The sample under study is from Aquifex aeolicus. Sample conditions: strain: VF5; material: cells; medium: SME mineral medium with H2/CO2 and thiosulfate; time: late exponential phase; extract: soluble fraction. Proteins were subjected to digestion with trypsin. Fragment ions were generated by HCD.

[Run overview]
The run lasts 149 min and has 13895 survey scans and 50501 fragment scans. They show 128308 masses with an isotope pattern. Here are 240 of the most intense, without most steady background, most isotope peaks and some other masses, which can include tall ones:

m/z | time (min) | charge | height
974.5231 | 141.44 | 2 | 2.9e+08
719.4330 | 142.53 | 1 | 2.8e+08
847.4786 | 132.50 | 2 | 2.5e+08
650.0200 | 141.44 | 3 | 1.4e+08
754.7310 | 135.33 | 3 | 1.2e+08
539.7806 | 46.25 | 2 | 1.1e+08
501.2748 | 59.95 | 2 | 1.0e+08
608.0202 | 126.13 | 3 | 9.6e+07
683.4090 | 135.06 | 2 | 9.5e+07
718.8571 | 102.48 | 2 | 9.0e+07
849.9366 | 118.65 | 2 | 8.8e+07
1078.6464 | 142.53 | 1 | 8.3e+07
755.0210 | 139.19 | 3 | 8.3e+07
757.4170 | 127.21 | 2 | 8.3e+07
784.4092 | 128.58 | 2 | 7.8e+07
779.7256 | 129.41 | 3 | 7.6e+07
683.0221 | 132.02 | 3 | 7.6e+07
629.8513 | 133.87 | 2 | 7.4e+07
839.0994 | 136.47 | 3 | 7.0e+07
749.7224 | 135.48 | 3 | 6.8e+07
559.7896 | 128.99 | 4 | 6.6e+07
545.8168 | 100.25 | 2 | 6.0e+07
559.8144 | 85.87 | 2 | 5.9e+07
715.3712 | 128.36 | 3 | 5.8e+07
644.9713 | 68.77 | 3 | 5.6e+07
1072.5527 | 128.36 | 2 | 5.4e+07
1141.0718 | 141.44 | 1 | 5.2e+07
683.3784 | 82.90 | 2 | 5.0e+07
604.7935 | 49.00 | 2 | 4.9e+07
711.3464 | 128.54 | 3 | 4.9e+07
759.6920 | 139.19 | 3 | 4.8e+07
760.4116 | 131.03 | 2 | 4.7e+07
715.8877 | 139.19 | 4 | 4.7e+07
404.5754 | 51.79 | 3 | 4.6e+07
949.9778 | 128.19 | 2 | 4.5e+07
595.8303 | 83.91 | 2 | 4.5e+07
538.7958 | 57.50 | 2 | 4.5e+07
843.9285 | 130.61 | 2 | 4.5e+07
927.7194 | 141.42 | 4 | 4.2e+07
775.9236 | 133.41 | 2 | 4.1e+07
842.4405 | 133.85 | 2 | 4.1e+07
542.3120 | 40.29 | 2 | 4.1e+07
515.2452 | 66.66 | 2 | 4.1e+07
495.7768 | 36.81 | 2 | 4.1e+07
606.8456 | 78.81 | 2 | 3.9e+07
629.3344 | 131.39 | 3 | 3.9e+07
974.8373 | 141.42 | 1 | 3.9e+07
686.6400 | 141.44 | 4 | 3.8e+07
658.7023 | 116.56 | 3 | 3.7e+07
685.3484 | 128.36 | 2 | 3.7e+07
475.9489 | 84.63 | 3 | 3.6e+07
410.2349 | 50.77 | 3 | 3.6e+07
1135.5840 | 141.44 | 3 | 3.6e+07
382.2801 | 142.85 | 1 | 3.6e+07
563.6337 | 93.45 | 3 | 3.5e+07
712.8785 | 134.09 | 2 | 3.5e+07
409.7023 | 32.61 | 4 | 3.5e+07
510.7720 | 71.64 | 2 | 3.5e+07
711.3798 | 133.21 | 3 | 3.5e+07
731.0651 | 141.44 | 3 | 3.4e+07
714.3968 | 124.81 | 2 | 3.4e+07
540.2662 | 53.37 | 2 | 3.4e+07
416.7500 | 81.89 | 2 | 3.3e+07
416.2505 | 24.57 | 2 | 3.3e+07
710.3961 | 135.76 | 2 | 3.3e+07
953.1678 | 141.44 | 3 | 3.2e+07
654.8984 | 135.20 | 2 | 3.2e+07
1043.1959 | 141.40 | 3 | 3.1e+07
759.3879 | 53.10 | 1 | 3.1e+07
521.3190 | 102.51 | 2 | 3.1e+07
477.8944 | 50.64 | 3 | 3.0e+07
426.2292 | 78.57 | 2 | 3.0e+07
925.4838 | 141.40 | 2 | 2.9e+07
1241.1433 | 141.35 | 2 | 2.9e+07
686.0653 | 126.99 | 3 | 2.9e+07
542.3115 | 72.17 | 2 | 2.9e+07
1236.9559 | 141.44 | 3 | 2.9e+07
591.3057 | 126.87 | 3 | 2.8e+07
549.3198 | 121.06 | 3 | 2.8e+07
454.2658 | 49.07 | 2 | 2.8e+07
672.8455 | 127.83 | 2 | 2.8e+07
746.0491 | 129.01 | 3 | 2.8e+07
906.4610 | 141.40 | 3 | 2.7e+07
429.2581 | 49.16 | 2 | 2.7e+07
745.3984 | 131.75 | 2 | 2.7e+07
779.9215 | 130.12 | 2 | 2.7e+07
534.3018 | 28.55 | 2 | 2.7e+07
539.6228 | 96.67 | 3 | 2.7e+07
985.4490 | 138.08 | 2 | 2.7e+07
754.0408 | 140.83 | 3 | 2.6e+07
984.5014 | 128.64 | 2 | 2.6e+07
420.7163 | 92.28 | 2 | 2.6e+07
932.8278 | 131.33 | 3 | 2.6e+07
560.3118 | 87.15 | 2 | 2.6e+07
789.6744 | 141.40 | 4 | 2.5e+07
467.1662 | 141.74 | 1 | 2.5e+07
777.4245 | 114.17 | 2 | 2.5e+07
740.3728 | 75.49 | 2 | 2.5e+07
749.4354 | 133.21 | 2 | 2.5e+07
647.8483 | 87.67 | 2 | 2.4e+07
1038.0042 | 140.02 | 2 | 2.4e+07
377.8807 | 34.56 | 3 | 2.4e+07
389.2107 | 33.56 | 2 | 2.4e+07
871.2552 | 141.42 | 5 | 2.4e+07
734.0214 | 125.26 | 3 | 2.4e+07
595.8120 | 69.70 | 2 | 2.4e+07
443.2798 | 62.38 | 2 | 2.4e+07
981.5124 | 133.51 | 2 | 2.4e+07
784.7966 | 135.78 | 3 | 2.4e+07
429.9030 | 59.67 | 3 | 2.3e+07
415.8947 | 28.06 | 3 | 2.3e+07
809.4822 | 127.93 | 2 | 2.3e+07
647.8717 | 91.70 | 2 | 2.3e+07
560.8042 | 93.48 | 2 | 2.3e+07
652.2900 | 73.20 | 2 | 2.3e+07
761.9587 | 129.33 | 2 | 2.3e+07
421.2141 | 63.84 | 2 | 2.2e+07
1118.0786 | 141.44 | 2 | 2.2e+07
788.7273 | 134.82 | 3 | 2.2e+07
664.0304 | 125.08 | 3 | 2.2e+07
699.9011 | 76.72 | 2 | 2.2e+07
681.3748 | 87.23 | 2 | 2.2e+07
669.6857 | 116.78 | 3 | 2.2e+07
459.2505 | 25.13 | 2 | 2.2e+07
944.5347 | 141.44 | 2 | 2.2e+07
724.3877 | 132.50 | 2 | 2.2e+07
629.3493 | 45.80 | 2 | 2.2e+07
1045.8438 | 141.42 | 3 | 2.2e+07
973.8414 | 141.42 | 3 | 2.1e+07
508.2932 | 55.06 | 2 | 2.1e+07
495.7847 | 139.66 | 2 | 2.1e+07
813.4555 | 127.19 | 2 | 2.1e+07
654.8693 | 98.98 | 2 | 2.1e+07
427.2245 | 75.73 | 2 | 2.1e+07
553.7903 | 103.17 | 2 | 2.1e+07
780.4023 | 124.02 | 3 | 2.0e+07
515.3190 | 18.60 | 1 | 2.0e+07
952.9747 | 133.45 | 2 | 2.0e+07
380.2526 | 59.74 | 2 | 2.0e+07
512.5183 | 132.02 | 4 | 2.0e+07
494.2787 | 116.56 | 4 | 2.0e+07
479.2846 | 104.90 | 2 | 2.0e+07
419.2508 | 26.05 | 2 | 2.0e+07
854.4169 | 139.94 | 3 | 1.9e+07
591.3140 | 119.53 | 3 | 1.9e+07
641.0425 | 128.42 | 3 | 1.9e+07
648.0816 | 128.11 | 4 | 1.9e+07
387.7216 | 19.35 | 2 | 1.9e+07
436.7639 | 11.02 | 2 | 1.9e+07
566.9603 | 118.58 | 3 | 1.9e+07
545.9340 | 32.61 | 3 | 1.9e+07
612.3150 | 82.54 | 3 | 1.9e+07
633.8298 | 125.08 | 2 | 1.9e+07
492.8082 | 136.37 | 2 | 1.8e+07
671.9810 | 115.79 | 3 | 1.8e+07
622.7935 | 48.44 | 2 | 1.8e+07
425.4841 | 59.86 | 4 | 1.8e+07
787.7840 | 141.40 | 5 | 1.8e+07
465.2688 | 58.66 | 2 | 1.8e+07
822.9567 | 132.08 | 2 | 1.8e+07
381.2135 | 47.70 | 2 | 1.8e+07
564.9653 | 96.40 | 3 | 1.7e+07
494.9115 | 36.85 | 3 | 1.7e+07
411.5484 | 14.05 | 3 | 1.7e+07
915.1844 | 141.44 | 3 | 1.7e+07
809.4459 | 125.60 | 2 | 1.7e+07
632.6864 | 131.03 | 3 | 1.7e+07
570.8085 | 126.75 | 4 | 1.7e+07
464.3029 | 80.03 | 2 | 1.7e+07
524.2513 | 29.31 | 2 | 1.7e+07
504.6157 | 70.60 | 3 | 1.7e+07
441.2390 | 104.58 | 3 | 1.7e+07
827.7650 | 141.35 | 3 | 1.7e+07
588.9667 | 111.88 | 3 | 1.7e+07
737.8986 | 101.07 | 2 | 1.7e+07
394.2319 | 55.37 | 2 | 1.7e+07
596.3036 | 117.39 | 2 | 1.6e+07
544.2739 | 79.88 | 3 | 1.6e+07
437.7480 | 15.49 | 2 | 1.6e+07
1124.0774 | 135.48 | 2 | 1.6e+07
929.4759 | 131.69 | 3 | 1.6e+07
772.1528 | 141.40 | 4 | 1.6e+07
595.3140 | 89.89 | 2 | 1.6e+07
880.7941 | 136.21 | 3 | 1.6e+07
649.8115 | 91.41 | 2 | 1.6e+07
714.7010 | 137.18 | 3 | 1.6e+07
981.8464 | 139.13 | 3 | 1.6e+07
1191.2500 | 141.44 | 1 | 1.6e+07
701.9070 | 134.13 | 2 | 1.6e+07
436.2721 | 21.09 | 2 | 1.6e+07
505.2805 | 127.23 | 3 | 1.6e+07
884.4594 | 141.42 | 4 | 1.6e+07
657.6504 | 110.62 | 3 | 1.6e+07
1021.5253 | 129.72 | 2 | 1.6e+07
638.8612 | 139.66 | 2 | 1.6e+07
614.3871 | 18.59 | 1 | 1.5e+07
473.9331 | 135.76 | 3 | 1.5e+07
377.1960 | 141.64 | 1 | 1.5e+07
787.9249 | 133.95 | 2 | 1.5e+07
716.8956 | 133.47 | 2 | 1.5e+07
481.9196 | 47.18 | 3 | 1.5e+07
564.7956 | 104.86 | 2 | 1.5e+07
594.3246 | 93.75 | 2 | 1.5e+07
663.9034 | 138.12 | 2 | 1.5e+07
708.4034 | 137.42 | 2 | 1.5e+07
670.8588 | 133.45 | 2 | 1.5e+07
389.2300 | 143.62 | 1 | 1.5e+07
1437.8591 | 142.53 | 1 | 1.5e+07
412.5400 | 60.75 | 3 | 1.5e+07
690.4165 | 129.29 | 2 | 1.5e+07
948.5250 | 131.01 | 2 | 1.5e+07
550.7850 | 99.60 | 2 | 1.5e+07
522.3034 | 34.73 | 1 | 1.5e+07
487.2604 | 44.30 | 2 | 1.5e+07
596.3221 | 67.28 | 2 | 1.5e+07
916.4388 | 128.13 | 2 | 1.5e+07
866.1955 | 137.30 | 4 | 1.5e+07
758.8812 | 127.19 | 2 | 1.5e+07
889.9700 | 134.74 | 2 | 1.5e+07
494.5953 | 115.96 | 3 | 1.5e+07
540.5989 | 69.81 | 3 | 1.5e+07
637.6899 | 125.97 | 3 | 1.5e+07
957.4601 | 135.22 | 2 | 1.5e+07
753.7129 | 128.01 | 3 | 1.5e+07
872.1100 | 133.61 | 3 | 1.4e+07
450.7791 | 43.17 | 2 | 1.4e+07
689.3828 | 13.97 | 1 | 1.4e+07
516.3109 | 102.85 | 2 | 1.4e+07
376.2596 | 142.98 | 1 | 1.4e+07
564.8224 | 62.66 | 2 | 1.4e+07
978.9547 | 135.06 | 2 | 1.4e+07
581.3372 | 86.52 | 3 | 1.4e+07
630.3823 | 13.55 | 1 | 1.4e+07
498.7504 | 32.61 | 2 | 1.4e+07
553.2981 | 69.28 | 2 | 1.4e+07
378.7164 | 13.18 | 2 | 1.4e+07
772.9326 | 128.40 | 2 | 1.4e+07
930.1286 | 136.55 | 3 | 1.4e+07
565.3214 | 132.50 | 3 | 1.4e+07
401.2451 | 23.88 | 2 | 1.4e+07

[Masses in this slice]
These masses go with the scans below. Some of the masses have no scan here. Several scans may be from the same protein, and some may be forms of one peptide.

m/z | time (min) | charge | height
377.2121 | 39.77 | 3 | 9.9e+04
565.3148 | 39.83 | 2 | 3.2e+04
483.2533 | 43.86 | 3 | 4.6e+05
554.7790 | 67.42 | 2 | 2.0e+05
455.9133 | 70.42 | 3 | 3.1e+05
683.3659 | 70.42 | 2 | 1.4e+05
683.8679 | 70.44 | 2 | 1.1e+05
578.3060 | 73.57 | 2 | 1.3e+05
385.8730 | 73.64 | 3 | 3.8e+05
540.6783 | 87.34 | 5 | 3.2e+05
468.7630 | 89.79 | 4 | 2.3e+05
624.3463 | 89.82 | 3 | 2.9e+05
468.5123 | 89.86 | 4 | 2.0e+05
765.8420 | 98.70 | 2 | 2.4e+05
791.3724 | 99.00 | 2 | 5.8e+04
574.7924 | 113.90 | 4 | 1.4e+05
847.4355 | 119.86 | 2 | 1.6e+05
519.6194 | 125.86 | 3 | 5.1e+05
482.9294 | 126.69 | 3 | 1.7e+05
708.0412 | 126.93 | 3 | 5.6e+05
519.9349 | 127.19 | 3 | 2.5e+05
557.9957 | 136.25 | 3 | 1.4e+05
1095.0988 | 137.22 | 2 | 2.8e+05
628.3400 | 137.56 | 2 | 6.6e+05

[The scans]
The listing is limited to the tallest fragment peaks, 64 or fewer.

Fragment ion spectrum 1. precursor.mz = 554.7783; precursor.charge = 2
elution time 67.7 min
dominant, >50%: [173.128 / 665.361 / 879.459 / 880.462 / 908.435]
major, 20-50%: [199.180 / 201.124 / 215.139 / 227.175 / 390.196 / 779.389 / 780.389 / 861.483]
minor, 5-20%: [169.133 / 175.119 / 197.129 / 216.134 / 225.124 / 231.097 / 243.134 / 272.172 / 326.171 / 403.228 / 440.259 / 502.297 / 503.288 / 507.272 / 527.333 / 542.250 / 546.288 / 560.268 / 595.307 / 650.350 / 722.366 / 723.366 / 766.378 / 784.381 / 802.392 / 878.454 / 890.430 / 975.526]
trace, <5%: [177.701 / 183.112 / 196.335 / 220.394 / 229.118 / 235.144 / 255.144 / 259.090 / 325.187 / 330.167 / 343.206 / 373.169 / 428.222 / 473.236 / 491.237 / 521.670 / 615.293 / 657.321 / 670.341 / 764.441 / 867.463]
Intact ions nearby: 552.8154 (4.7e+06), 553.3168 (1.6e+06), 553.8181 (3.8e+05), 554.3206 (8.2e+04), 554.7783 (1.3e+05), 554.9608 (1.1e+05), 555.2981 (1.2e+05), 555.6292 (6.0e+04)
Best match: TVEEFINEK, almost certain
Interpreted peaks:
m/z 173.128: a2
m/z 183.112: b2-H2O
m/z 201.124: b2
m/z 330.167: b3
m/z 373.169: y3-NH3
m/z 390.196: y3
m/z 503.288: y4
m/z 650.350: y5
m/z 779.389: y6
m/z 890.430: y7-H2O
m/z 908.435: y7
Probably co-isolated: EITESKNPVYVVER, charge 3, m/z 554.96; its peaks: y1 175.119, b2 243.134, y3 403.228, y4 502.297, y5 665.361, b7 802.392, y7 861.483, y8 975.526

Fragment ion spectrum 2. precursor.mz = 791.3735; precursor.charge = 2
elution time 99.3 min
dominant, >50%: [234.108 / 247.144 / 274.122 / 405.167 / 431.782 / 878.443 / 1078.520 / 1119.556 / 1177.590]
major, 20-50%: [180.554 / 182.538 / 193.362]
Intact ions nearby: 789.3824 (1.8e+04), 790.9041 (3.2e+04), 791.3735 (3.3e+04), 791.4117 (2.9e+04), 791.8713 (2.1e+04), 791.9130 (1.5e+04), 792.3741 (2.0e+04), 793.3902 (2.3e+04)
Best match: IC[Carbamidomethyl]MVAEGSADIYPR, highly likely
Interpreted peaks:
m/z 274.122: b2
m/z 405.167: b3
m/z 878.443: y8
m/z 1078.520: y10
m/z 1177.590: y11

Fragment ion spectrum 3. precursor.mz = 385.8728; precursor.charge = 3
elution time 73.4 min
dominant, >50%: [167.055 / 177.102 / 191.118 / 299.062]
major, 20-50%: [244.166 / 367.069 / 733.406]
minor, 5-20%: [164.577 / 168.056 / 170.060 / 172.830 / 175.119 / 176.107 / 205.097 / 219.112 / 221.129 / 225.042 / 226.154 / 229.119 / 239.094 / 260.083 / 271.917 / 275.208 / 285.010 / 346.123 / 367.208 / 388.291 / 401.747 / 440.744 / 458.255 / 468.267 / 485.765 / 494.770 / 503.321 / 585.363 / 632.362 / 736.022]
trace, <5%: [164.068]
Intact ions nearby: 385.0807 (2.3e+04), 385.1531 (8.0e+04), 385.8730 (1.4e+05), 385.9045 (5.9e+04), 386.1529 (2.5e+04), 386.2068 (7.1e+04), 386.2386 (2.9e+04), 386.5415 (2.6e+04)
Best match: GFAFTEDLKK, almost certain
Interpreted peaks:
m/z 177.102: a2
m/z 205.097: b2
m/z 275.208: y2
m/z 346.123: TED internal
m/z 367.208: y6^2+
m/z 388.291: y3
m/z 440.744: y7^2+
m/z 503.321: y4
m/z 632.362: y5
m/z 733.406: y6

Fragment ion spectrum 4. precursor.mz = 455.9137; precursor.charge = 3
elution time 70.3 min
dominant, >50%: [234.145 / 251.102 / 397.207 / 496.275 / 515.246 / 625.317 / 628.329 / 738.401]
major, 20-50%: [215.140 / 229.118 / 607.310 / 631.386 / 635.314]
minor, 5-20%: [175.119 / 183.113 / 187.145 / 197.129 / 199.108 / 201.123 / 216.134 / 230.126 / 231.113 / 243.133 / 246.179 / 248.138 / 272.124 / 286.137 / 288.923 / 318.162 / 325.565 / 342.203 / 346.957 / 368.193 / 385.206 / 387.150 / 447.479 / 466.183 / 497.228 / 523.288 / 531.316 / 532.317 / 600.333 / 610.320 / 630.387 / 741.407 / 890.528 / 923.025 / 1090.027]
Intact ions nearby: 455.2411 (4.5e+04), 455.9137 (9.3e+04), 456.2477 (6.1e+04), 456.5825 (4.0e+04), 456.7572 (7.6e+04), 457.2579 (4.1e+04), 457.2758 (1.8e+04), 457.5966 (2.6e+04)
Best match: KAGEEILEVYSK, almost certain
Interpreted peaks:
m/z 183.113: b2-NH3
m/z 199.108: y3^2+
m/z 201.123: EV-CO internal
m/z 215.140: EI-CO internal
m/z 216.134: y2-H2O
m/z 229.118: EV internal
m/z 234.145: y2
m/z 243.133: EI internal
m/z 251.102: YS internal
m/z 342.203: LEV internal
m/z 368.193: b4-H2O
m/z 387.150: AGEE internal
m/z 397.207: y3
m/z 496.275: y4
m/z 515.246: b5
m/z 600.333: a6
m/z 607.310: y5-H2O
m/z 625.317: y5
m/z 628.329: b6
m/z 738.401: y6
m/z 741.407: b7

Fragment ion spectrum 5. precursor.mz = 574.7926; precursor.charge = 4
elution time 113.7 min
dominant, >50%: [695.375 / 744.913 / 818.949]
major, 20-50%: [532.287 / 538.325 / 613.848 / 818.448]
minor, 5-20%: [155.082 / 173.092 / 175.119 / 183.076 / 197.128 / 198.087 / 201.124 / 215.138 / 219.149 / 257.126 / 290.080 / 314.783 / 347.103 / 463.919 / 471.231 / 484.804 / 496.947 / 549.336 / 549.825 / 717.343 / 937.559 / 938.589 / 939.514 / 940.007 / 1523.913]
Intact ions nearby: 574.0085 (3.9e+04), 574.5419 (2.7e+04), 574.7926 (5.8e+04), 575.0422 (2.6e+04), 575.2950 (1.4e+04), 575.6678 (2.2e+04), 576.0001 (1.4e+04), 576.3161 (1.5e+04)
Best match: EAGC[Carbamidomethyl]ELFVYEEGKLREPLR via the M+1 peak, highly likely
Interpreted peaks:
m/z 173.092: a2
m/z 175.119: y1
m/z 183.076: b2-H2O
m/z 290.080: C[Carbamidomethyl]E internal
m/z 347.103: GC[Carbamidomethyl]E internal
m/z 463.919: y11^3+
m/z 484.804: y8^2+
m/z 496.947: y12^3+
m/z 613.848: y10^2+
m/z 695.375: y11^2+
m/z 744.913: y12^2+
m/z 818.448: y13^2+
m/z 818.949: y13^2+ iso1
m/z 939.514: y15^2+
m/z 940.007: y15^2+ iso1

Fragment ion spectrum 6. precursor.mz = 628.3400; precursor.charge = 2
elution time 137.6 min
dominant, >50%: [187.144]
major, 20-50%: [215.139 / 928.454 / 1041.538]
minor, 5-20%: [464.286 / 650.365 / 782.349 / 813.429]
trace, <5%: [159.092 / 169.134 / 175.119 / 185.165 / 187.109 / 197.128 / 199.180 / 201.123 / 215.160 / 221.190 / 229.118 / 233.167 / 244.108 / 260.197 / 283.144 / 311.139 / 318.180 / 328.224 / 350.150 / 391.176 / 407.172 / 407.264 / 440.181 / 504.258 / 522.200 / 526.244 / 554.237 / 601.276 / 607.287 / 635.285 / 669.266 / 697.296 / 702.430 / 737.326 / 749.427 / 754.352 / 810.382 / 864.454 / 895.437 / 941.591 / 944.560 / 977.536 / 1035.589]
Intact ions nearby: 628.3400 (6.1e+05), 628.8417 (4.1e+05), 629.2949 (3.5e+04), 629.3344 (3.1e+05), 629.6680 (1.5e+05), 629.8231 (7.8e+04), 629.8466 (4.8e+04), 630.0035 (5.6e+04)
Best match: TILDYWGFIK, almost certain
Interpreted peaks:
m/z 159.092: imm W
m/z 187.144: a2
m/z 197.128: b2-H2O
m/z 201.123: LD-CO internal
m/z 215.139: b2
m/z 229.118: LD internal
m/z 244.108: WG internal
m/z 260.197: y2
m/z 318.180: GFI internal
m/z 328.224: b3
m/z 350.150: YW internal
m/z 391.176: WGF internal
m/z 407.172: YWG internal
m/z 407.264: y3
m/z 464.286: y4
m/z 504.258: WGFI internal
m/z 522.200: DYWG internal
m/z 554.237: YWGF internal
m/z 650.365: y5
m/z 813.429: y6
m/z 928.454: y7
m/z 1041.538: y8
Probably co-isolated: C[Carbamidomethyl]PPGVEGIVIDVQVFTR, charge 3, m/z 629.33; its peaks: y1 175.119, b7 697.296, y6 749.427, b8 810.382, y7 864.454, y8 977.536

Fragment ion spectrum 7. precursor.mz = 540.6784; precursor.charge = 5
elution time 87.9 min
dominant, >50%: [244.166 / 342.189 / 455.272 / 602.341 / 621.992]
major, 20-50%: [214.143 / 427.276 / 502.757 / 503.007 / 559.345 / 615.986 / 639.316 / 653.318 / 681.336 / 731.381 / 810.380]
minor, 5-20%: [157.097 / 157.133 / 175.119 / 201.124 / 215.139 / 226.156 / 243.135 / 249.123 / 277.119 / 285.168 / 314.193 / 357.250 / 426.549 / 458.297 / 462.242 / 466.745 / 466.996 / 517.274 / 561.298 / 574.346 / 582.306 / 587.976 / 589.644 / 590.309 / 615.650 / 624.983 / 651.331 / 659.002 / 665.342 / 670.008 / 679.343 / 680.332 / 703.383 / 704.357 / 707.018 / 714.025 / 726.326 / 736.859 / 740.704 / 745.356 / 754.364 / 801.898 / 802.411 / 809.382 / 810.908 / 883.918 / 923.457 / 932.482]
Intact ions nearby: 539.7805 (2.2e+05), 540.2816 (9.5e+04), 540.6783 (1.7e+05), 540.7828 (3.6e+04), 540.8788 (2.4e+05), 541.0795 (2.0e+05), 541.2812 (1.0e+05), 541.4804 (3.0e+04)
Best match: no confident match

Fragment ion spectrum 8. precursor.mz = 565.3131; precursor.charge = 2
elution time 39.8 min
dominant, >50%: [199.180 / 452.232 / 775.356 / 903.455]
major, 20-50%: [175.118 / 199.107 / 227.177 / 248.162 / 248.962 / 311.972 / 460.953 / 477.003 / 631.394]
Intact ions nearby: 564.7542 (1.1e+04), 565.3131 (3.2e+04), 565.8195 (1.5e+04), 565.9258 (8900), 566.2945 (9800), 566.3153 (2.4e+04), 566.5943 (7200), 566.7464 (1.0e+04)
Best match: ILKEELNDR, highly likely
Interpreted peaks:
m/z 175.118: y1
m/z 199.180: a2
m/z 227.177: b2
m/z 452.232: y7^2+
m/z 775.356: y6
m/z 903.455: y7

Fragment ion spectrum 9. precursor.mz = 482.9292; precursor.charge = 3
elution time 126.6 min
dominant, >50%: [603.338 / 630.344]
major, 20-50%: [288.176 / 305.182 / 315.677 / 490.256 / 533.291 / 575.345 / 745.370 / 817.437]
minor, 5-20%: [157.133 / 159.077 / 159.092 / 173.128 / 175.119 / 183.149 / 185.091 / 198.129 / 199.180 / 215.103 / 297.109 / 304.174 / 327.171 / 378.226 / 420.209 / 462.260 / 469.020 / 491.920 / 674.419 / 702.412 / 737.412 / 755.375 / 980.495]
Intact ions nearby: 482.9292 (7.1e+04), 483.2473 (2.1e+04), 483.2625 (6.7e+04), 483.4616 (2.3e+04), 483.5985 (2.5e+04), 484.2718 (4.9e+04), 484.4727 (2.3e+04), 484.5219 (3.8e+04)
Best match: RFWLVDPLDGTK, almost certain
Interpreted peaks:
m/z 159.077: GT internal
m/z 159.092: imm W
m/z 215.103: VD internal
m/z 304.174: b2
m/z 305.182: y3
m/z 315.677: y6^2+
m/z 420.209: y4
m/z 462.260: a3
m/z 490.256: b3
m/z 533.291: y5
m/z 575.345: a4
m/z 603.338: b4
m/z 630.344: y6
m/z 702.412: b5
m/z 745.370: y7
m/z 817.437: b6

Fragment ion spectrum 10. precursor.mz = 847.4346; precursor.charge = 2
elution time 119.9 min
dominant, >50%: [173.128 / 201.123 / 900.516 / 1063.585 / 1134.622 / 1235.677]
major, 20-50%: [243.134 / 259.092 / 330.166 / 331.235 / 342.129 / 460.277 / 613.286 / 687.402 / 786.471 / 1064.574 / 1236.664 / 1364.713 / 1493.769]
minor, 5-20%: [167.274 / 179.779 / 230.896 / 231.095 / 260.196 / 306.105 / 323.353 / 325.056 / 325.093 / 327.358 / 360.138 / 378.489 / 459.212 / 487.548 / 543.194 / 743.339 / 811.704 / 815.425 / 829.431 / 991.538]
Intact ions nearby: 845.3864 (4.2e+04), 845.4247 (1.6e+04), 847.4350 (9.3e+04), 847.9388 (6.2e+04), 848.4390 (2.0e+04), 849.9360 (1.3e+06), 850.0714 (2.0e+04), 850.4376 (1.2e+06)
Best match: SLEETAYNVNLEALK, almost certain
Interpreted peaks:
m/z 173.128: a2
m/z 201.123: b2
m/z 243.134: LE internal
m/z 259.092: EE internal
m/z 260.196: y2
m/z 330.166: b3
m/z 331.235: y3
m/z 342.129: EET-H2O internal
m/z 360.138: EET internal
m/z 459.212: b4
m/z 460.277: y4
m/z 613.286: b6-H2O
m/z 687.402: y6
m/z 786.471: y7
m/z 900.516: y8
m/z 1063.585: y9
m/z 1134.622: y10
m/z 1235.677: y11
m/z 1364.713: y12
m/z 1493.769: y13

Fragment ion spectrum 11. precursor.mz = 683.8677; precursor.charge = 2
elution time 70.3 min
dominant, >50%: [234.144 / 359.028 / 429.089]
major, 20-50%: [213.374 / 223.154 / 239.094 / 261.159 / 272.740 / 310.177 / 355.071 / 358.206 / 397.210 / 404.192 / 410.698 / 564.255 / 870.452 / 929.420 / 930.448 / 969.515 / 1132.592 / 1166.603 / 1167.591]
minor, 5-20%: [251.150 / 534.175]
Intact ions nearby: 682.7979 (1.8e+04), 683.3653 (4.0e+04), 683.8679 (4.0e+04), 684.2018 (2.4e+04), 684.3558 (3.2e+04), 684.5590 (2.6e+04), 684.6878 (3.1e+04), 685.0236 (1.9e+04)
Best match: KAGEEILEVYSK via the M+1 peak, more likely than not
Interpreted peaks:
m/z 234.144: y2
m/z 397.210: y3
m/z 870.452: b8
m/z 969.515: b9
m/z 1132.592: b10
m/z 1166.603: y10

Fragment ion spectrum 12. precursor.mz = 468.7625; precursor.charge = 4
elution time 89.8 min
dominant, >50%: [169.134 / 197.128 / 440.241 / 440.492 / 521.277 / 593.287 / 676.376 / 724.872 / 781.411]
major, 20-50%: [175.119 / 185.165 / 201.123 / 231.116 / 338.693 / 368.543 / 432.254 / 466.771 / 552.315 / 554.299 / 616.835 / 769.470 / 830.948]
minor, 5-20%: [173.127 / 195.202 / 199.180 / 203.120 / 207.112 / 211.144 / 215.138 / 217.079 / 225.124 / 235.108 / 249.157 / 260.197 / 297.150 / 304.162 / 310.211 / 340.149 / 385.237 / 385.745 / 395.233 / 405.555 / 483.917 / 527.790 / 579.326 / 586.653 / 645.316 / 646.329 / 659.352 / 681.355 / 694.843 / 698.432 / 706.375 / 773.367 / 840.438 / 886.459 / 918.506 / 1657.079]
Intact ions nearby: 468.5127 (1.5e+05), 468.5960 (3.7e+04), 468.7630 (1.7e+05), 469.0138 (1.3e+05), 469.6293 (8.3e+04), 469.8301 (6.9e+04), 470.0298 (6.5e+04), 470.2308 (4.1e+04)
Best match: IPVLSEEGKEIPFKER via the M+1 peak, almost certain
Interpreted peaks:
m/z 169.134: PV-CO internal
m/z 173.127: LS-CO internal
m/z 175.119: y1
m/z 197.128: PV internal
m/z 201.123: LS internal
m/z 211.144: b2
m/z 217.079: SE internal
m/z 304.162: y2
m/z 310.211: b3
m/z 338.693: y5^2+
m/z 368.543: y9^3+
m/z 395.233: y6^2+
m/z 432.254: y3
m/z 440.241: y15^4+
m/z 440.492: y15^4+ iso1
m/z 521.277: y13^3+
m/z 552.315: y9^2+
m/z 554.299: y14^3+
m/z 579.326: y4
m/z 586.653: y15^3+
m/z 616.835: y10^2+
m/z 659.352: y5-NH3
m/z 676.376: y5
m/z 681.355: y11^2+
m/z 724.872: y12^2+
m/z 781.411: y13^2+
m/z 830.948: y14^2+
m/z 840.438: b15-NH3^2+
m/z 918.506: y7

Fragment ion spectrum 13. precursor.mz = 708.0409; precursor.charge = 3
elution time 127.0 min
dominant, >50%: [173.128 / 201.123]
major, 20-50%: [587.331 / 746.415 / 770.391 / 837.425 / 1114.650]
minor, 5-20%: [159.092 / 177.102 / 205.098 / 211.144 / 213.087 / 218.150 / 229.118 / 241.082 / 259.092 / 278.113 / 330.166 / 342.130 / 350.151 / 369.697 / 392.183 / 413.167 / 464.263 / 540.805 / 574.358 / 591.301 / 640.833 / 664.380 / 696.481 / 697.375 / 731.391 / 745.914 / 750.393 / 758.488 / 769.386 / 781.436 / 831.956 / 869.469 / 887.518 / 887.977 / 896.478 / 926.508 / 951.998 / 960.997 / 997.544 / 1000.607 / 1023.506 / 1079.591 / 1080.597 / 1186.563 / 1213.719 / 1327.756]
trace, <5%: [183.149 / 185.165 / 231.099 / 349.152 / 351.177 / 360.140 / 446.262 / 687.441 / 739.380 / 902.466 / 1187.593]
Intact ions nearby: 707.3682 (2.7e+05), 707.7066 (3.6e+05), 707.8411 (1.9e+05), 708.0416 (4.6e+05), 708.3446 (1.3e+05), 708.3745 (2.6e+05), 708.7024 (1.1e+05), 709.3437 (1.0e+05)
Best match: SLEETAYNVNLEALKEVAK via the M+1 peak, almost certain
Interpreted peaks:
m/z 173.128: a2
m/z 201.123: b2
m/z 213.087: ET-H2O internal
m/z 218.150: y2
m/z 229.118: EV internal
m/z 231.099: ET internal
m/z 241.082: EE-H2O internal
m/z 259.092: EE internal
m/z 278.113: YN internal
m/z 330.166: b3
m/z 342.130: EET-H2O internal
m/z 349.152: AYN internal
m/z 360.140: EET internal
m/z 446.262: y4
m/z 574.358: y5
m/z 664.380: y12^2+
m/z 687.441: y6
m/z 745.914: y13^2+
m/z 746.415: y13^2+ iso1
m/z 758.488: y7
m/z 781.436: y14^2+
m/z 831.956: y15^2+
m/z 887.518: y8
m/z 887.977: y16-NH3^2+
m/z 896.478: y16^2+
m/z 951.998: y17-H2O^2+
m/z 960.997: y17^2+
m/z 1000.607: y9
m/z 1114.650: y10
m/z 1213.719: y11
m/z 1327.756: y12

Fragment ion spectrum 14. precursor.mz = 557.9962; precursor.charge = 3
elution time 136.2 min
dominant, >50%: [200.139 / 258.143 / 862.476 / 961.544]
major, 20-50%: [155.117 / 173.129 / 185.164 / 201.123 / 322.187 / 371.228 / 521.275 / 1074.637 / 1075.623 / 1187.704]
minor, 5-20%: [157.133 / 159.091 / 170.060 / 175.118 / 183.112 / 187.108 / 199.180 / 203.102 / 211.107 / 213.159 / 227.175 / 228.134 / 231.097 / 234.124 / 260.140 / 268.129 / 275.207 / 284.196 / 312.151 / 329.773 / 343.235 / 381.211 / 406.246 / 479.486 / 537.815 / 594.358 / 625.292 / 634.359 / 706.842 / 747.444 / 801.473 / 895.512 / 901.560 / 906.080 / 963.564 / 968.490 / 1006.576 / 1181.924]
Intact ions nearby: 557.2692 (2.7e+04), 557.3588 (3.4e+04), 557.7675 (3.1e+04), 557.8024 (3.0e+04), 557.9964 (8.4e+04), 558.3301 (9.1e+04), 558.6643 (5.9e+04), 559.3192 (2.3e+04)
Best match: NLSGIIIVDLIDMKK, almost certain
Interpreted peaks:
m/z 173.129: LS-CO internal
m/z 183.112: LS-H2O internal
m/z 185.164: IV-CO internal
m/z 199.180: II-CO internal
m/z 200.139: a2
m/z 201.123: LS internal
m/z 211.107: b2-NH3
m/z 213.159: IV internal
m/z 227.175: II internal
m/z 228.134: b2
m/z 258.143: LSG internal
m/z 275.207: y2
m/z 284.196: GII internal
m/z 371.228: LSGI internal
m/z 406.246: y3
m/z 521.275: y4
m/z 537.815: y9^2+
m/z 594.358: y10^2+
m/z 634.359: y5
m/z 747.444: y6
m/z 862.476: y7
m/z 961.544: y8
m/z 1187.704: y10

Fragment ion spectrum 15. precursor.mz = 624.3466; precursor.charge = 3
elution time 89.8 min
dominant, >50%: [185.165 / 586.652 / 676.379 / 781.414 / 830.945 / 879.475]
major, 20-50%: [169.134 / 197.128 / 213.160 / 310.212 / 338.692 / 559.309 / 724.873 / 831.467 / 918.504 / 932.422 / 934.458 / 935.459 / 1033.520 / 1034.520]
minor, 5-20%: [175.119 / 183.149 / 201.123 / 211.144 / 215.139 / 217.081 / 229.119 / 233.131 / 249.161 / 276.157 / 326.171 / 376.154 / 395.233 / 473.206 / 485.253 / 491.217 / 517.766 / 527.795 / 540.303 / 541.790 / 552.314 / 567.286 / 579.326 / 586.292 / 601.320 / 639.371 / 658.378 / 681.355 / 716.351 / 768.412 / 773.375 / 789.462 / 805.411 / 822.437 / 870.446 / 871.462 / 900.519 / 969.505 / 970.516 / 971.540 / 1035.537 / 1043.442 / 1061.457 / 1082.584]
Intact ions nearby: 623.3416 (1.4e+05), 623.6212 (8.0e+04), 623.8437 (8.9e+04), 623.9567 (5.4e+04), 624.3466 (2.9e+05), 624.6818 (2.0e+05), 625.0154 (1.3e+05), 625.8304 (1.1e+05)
Best match: IPVLSEEGKEIPFKER, almost certain
Interpreted peaks:
m/z 169.134: PV-CO internal
m/z 175.119: y1
m/z 183.149: a2
m/z 185.165: VL-CO internal
m/z 197.128: PV internal
m/z 201.123: LS internal
m/z 211.144: b2
m/z 213.160: VL internal
m/z 217.081: SE internal
m/z 310.212: b3
m/z 338.692: y5^2+
m/z 395.233: y6^2+
m/z 541.790: b10^2+
m/z 552.314: y9^2+
m/z 579.326: y4
m/z 586.652: y15^3+
m/z 639.371: b6
m/z 676.379: y5
m/z 681.355: y11^2+
m/z 724.873: y12^2+
m/z 768.412: b7
m/z 781.414: y13^2+
m/z 789.462: y6
m/z 822.437: y14-NH3^2+
m/z 830.945: y14^2+
m/z 879.475: y15^2+
m/z 918.504: y7

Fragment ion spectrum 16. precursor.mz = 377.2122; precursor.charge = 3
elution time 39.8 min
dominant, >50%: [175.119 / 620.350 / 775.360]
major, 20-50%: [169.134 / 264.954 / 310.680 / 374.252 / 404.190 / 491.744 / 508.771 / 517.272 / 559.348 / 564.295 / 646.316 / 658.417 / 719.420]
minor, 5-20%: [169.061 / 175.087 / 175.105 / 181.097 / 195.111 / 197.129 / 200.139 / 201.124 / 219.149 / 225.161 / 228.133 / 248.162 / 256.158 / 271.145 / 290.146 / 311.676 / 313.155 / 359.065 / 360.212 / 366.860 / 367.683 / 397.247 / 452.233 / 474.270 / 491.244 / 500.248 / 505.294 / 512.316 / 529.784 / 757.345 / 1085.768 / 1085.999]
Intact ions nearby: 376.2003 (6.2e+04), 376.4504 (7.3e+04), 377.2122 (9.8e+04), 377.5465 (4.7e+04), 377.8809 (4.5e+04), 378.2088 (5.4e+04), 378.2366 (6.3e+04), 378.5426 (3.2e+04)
Same neutral mass as scan 8, at another charge and at about the same time. Recurring here: scan 8's y1, y6 and y7^2+.
Best match: ILKEELNDR, almost certain
Interpreted peaks:
m/z 169.134: b3-H2O^2+
m/z 175.119: y1
m/z 290.146: y2
m/z 404.190: y3
m/z 452.233: y7^2+
m/z 500.248: y4-NH3
m/z 508.771: y8^2+
m/z 517.272: y4
m/z 646.316: y5
m/z 757.345: y6-H2O
m/z 775.360: y6

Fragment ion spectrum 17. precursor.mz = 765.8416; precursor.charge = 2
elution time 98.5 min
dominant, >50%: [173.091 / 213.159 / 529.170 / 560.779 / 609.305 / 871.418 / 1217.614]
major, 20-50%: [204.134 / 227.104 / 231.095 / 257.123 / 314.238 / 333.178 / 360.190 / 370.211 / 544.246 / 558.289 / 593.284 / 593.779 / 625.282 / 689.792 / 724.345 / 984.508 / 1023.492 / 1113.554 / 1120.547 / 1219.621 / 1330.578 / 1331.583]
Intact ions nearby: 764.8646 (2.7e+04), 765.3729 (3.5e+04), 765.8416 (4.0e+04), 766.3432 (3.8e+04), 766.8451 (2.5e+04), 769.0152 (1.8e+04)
Best match: EAGC[Carbamidomethyl]ELFVYEEGK, almost certain
Interpreted peaks:
m/z 173.091: a2
m/z 204.134: y2
m/z 333.178: y3
m/z 529.170: b5-H2O
m/z 625.282: y5
m/z 724.345: y6
m/z 871.418: y7
m/z 984.508: y8
m/z 1113.554: y9
m/z 1330.578: y11
m/z 1331.583: y11 iso1

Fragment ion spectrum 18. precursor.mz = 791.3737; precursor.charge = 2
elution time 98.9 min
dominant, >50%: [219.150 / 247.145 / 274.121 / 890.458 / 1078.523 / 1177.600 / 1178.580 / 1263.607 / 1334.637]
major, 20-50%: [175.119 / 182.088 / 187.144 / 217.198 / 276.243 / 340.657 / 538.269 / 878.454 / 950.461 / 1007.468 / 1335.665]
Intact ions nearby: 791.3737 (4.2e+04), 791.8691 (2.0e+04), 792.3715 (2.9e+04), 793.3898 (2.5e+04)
The same precursor as scan 2 and at about the same time. Shared peaks include scan 2's b2, y8, y10 and y11.
Best match: IC[Carbamidomethyl]MVAEGSADIYPR, highly likely
Interpreted peaks:
m/z 175.119: y1
m/z 274.121: b2
m/z 878.454: y8
m/z 1007.468: y9
m/z 1078.523: y10
m/z 1177.600: y11

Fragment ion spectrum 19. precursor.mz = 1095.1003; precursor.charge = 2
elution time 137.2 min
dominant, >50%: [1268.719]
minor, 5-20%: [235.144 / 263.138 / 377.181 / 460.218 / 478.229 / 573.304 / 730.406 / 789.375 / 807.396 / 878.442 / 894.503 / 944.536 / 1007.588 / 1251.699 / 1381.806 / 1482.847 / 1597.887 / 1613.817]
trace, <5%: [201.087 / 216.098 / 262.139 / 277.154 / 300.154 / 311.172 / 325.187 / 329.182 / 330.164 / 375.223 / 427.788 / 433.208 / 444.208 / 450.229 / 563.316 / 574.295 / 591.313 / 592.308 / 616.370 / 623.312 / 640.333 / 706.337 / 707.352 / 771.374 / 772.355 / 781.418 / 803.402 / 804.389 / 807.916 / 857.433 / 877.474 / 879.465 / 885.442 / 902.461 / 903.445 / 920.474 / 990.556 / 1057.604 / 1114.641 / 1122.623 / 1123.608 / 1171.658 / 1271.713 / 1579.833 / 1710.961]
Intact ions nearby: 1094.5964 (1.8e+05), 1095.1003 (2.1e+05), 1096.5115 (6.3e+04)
Best match: YVNTIDTLPGGITLNQLIDK via the M+1 peak, almost certain
Interpreted peaks:
m/z 216.098: NT internal
m/z 235.144: a2
m/z 262.139: y2
m/z 263.138: b2
m/z 311.172: NTI-H2O internal
m/z 325.187: LPGG internal
m/z 329.182: NTI internal
m/z 330.164: TID internal
m/z 375.223: y3
m/z 377.181: b3
m/z 444.208: NTID internal
m/z 460.218: b4-H2O
m/z 478.229: b4
m/z 563.316: a5
m/z 573.304: b5-H2O
m/z 574.295: b5-NH3
m/z 591.313: b5
m/z 616.370: y5
m/z 706.337: b6
m/z 730.406: y6
m/z 789.375: b7-H2O
m/z 807.396: b7
m/z 902.461: b8-H2O
m/z 903.445: b8-NH3
m/z 920.474: b8
m/z 944.536: y8
m/z 1114.641: y10
m/z 1171.658: y11
m/z 1251.699: y12-NH3
m/z 1268.719: y12
m/z 1381.806: y13
m/z 1482.847: y14
m/z 1597.887: y15
m/z 1710.961: y16

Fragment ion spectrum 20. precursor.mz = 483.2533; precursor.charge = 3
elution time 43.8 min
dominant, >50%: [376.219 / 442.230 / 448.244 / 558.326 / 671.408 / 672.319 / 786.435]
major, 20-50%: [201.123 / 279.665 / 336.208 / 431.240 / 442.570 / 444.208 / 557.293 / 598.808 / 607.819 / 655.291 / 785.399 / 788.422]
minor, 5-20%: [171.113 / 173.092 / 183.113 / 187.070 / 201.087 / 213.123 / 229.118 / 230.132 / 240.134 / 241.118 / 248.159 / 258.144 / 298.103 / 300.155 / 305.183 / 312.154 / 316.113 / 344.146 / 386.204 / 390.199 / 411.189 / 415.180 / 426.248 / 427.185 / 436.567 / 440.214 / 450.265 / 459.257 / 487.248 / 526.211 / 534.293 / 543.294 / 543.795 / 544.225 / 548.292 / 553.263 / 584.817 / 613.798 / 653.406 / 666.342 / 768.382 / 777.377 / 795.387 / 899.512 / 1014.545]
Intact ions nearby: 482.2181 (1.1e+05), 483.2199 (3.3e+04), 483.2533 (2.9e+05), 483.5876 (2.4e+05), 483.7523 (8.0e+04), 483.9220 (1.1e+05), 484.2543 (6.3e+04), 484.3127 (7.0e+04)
Best match: no reliable match

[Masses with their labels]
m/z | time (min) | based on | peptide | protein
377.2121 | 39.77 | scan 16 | ILKEELNDR | cafA
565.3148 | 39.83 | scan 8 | ILKEELNDR | cafA
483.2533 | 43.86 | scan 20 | unlabelled | -
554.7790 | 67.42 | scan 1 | TVEEFINEK | cafA
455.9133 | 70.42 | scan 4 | KAGEEILEVYSK | cysQ
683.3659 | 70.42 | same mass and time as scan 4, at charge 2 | KAGEEILEVYSK | cysQ
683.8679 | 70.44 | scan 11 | KAGEEILEVYSK via the M+1 peak (uncertain) | cysQ, if the peptide is right
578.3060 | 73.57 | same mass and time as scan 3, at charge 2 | GFAFTEDLKK | cafA
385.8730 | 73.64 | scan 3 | GFAFTEDLKK | cafA
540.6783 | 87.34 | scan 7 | unlabelled | -
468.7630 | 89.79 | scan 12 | IPVLSEEGKEIPFKER via the M+1 peak | cysQ
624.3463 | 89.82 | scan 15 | IPVLSEEGKEIPFKER | cysQ
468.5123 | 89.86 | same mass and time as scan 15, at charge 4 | IPVLSEEGKEIPFKER | cysQ
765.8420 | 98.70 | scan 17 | EAGC[Carbamidomethyl]ELFVYEEGK | cysQ
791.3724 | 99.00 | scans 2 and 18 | IC[Carbamidomethyl]MVAEGSADIYPR | cysQ
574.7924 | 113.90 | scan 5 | EAGC[Carbamidomethyl]ELFVYEEGKLREPLR via the M+1 peak | cysQ
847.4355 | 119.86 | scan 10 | SLEETAYNVNLEALK | cafA
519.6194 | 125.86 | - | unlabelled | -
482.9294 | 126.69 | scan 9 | RFWLVDPLDGTK | cysQ
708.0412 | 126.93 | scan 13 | SLEETAYNVNLEALKEVAK via the M+1 peak | cafA
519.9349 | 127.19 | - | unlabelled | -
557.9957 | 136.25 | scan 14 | NLSGIIIVDLIDMKK | cafA
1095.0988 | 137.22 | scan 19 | YVNTIDTLPGGITLNQLIDK via the M+1 peak | cafA
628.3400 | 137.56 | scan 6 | TILDYWGFIK | cafA

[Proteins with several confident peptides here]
- Scans 1, 3, 6, 8, 10, 13, 14, 16 and 19: 8 peptides of Cytoplasmic axial filament protein (cafA, O67311). These scans cover residues 129-147, 200-209, 236-255, 291-309, 315-329 and 423-431 of its 458 residues.
- Scans 2, 4, 5, 9, 12, 15, 17 and 18: 6 peptides of 3'(2'),5'-bisphosphate nucleotidase CysQ (cysQ, O66669). These scans cover residues 11-22, 55-70, 75-86, 188-201 and 219-237 of its 268 residues. Scan 11 may belong here too.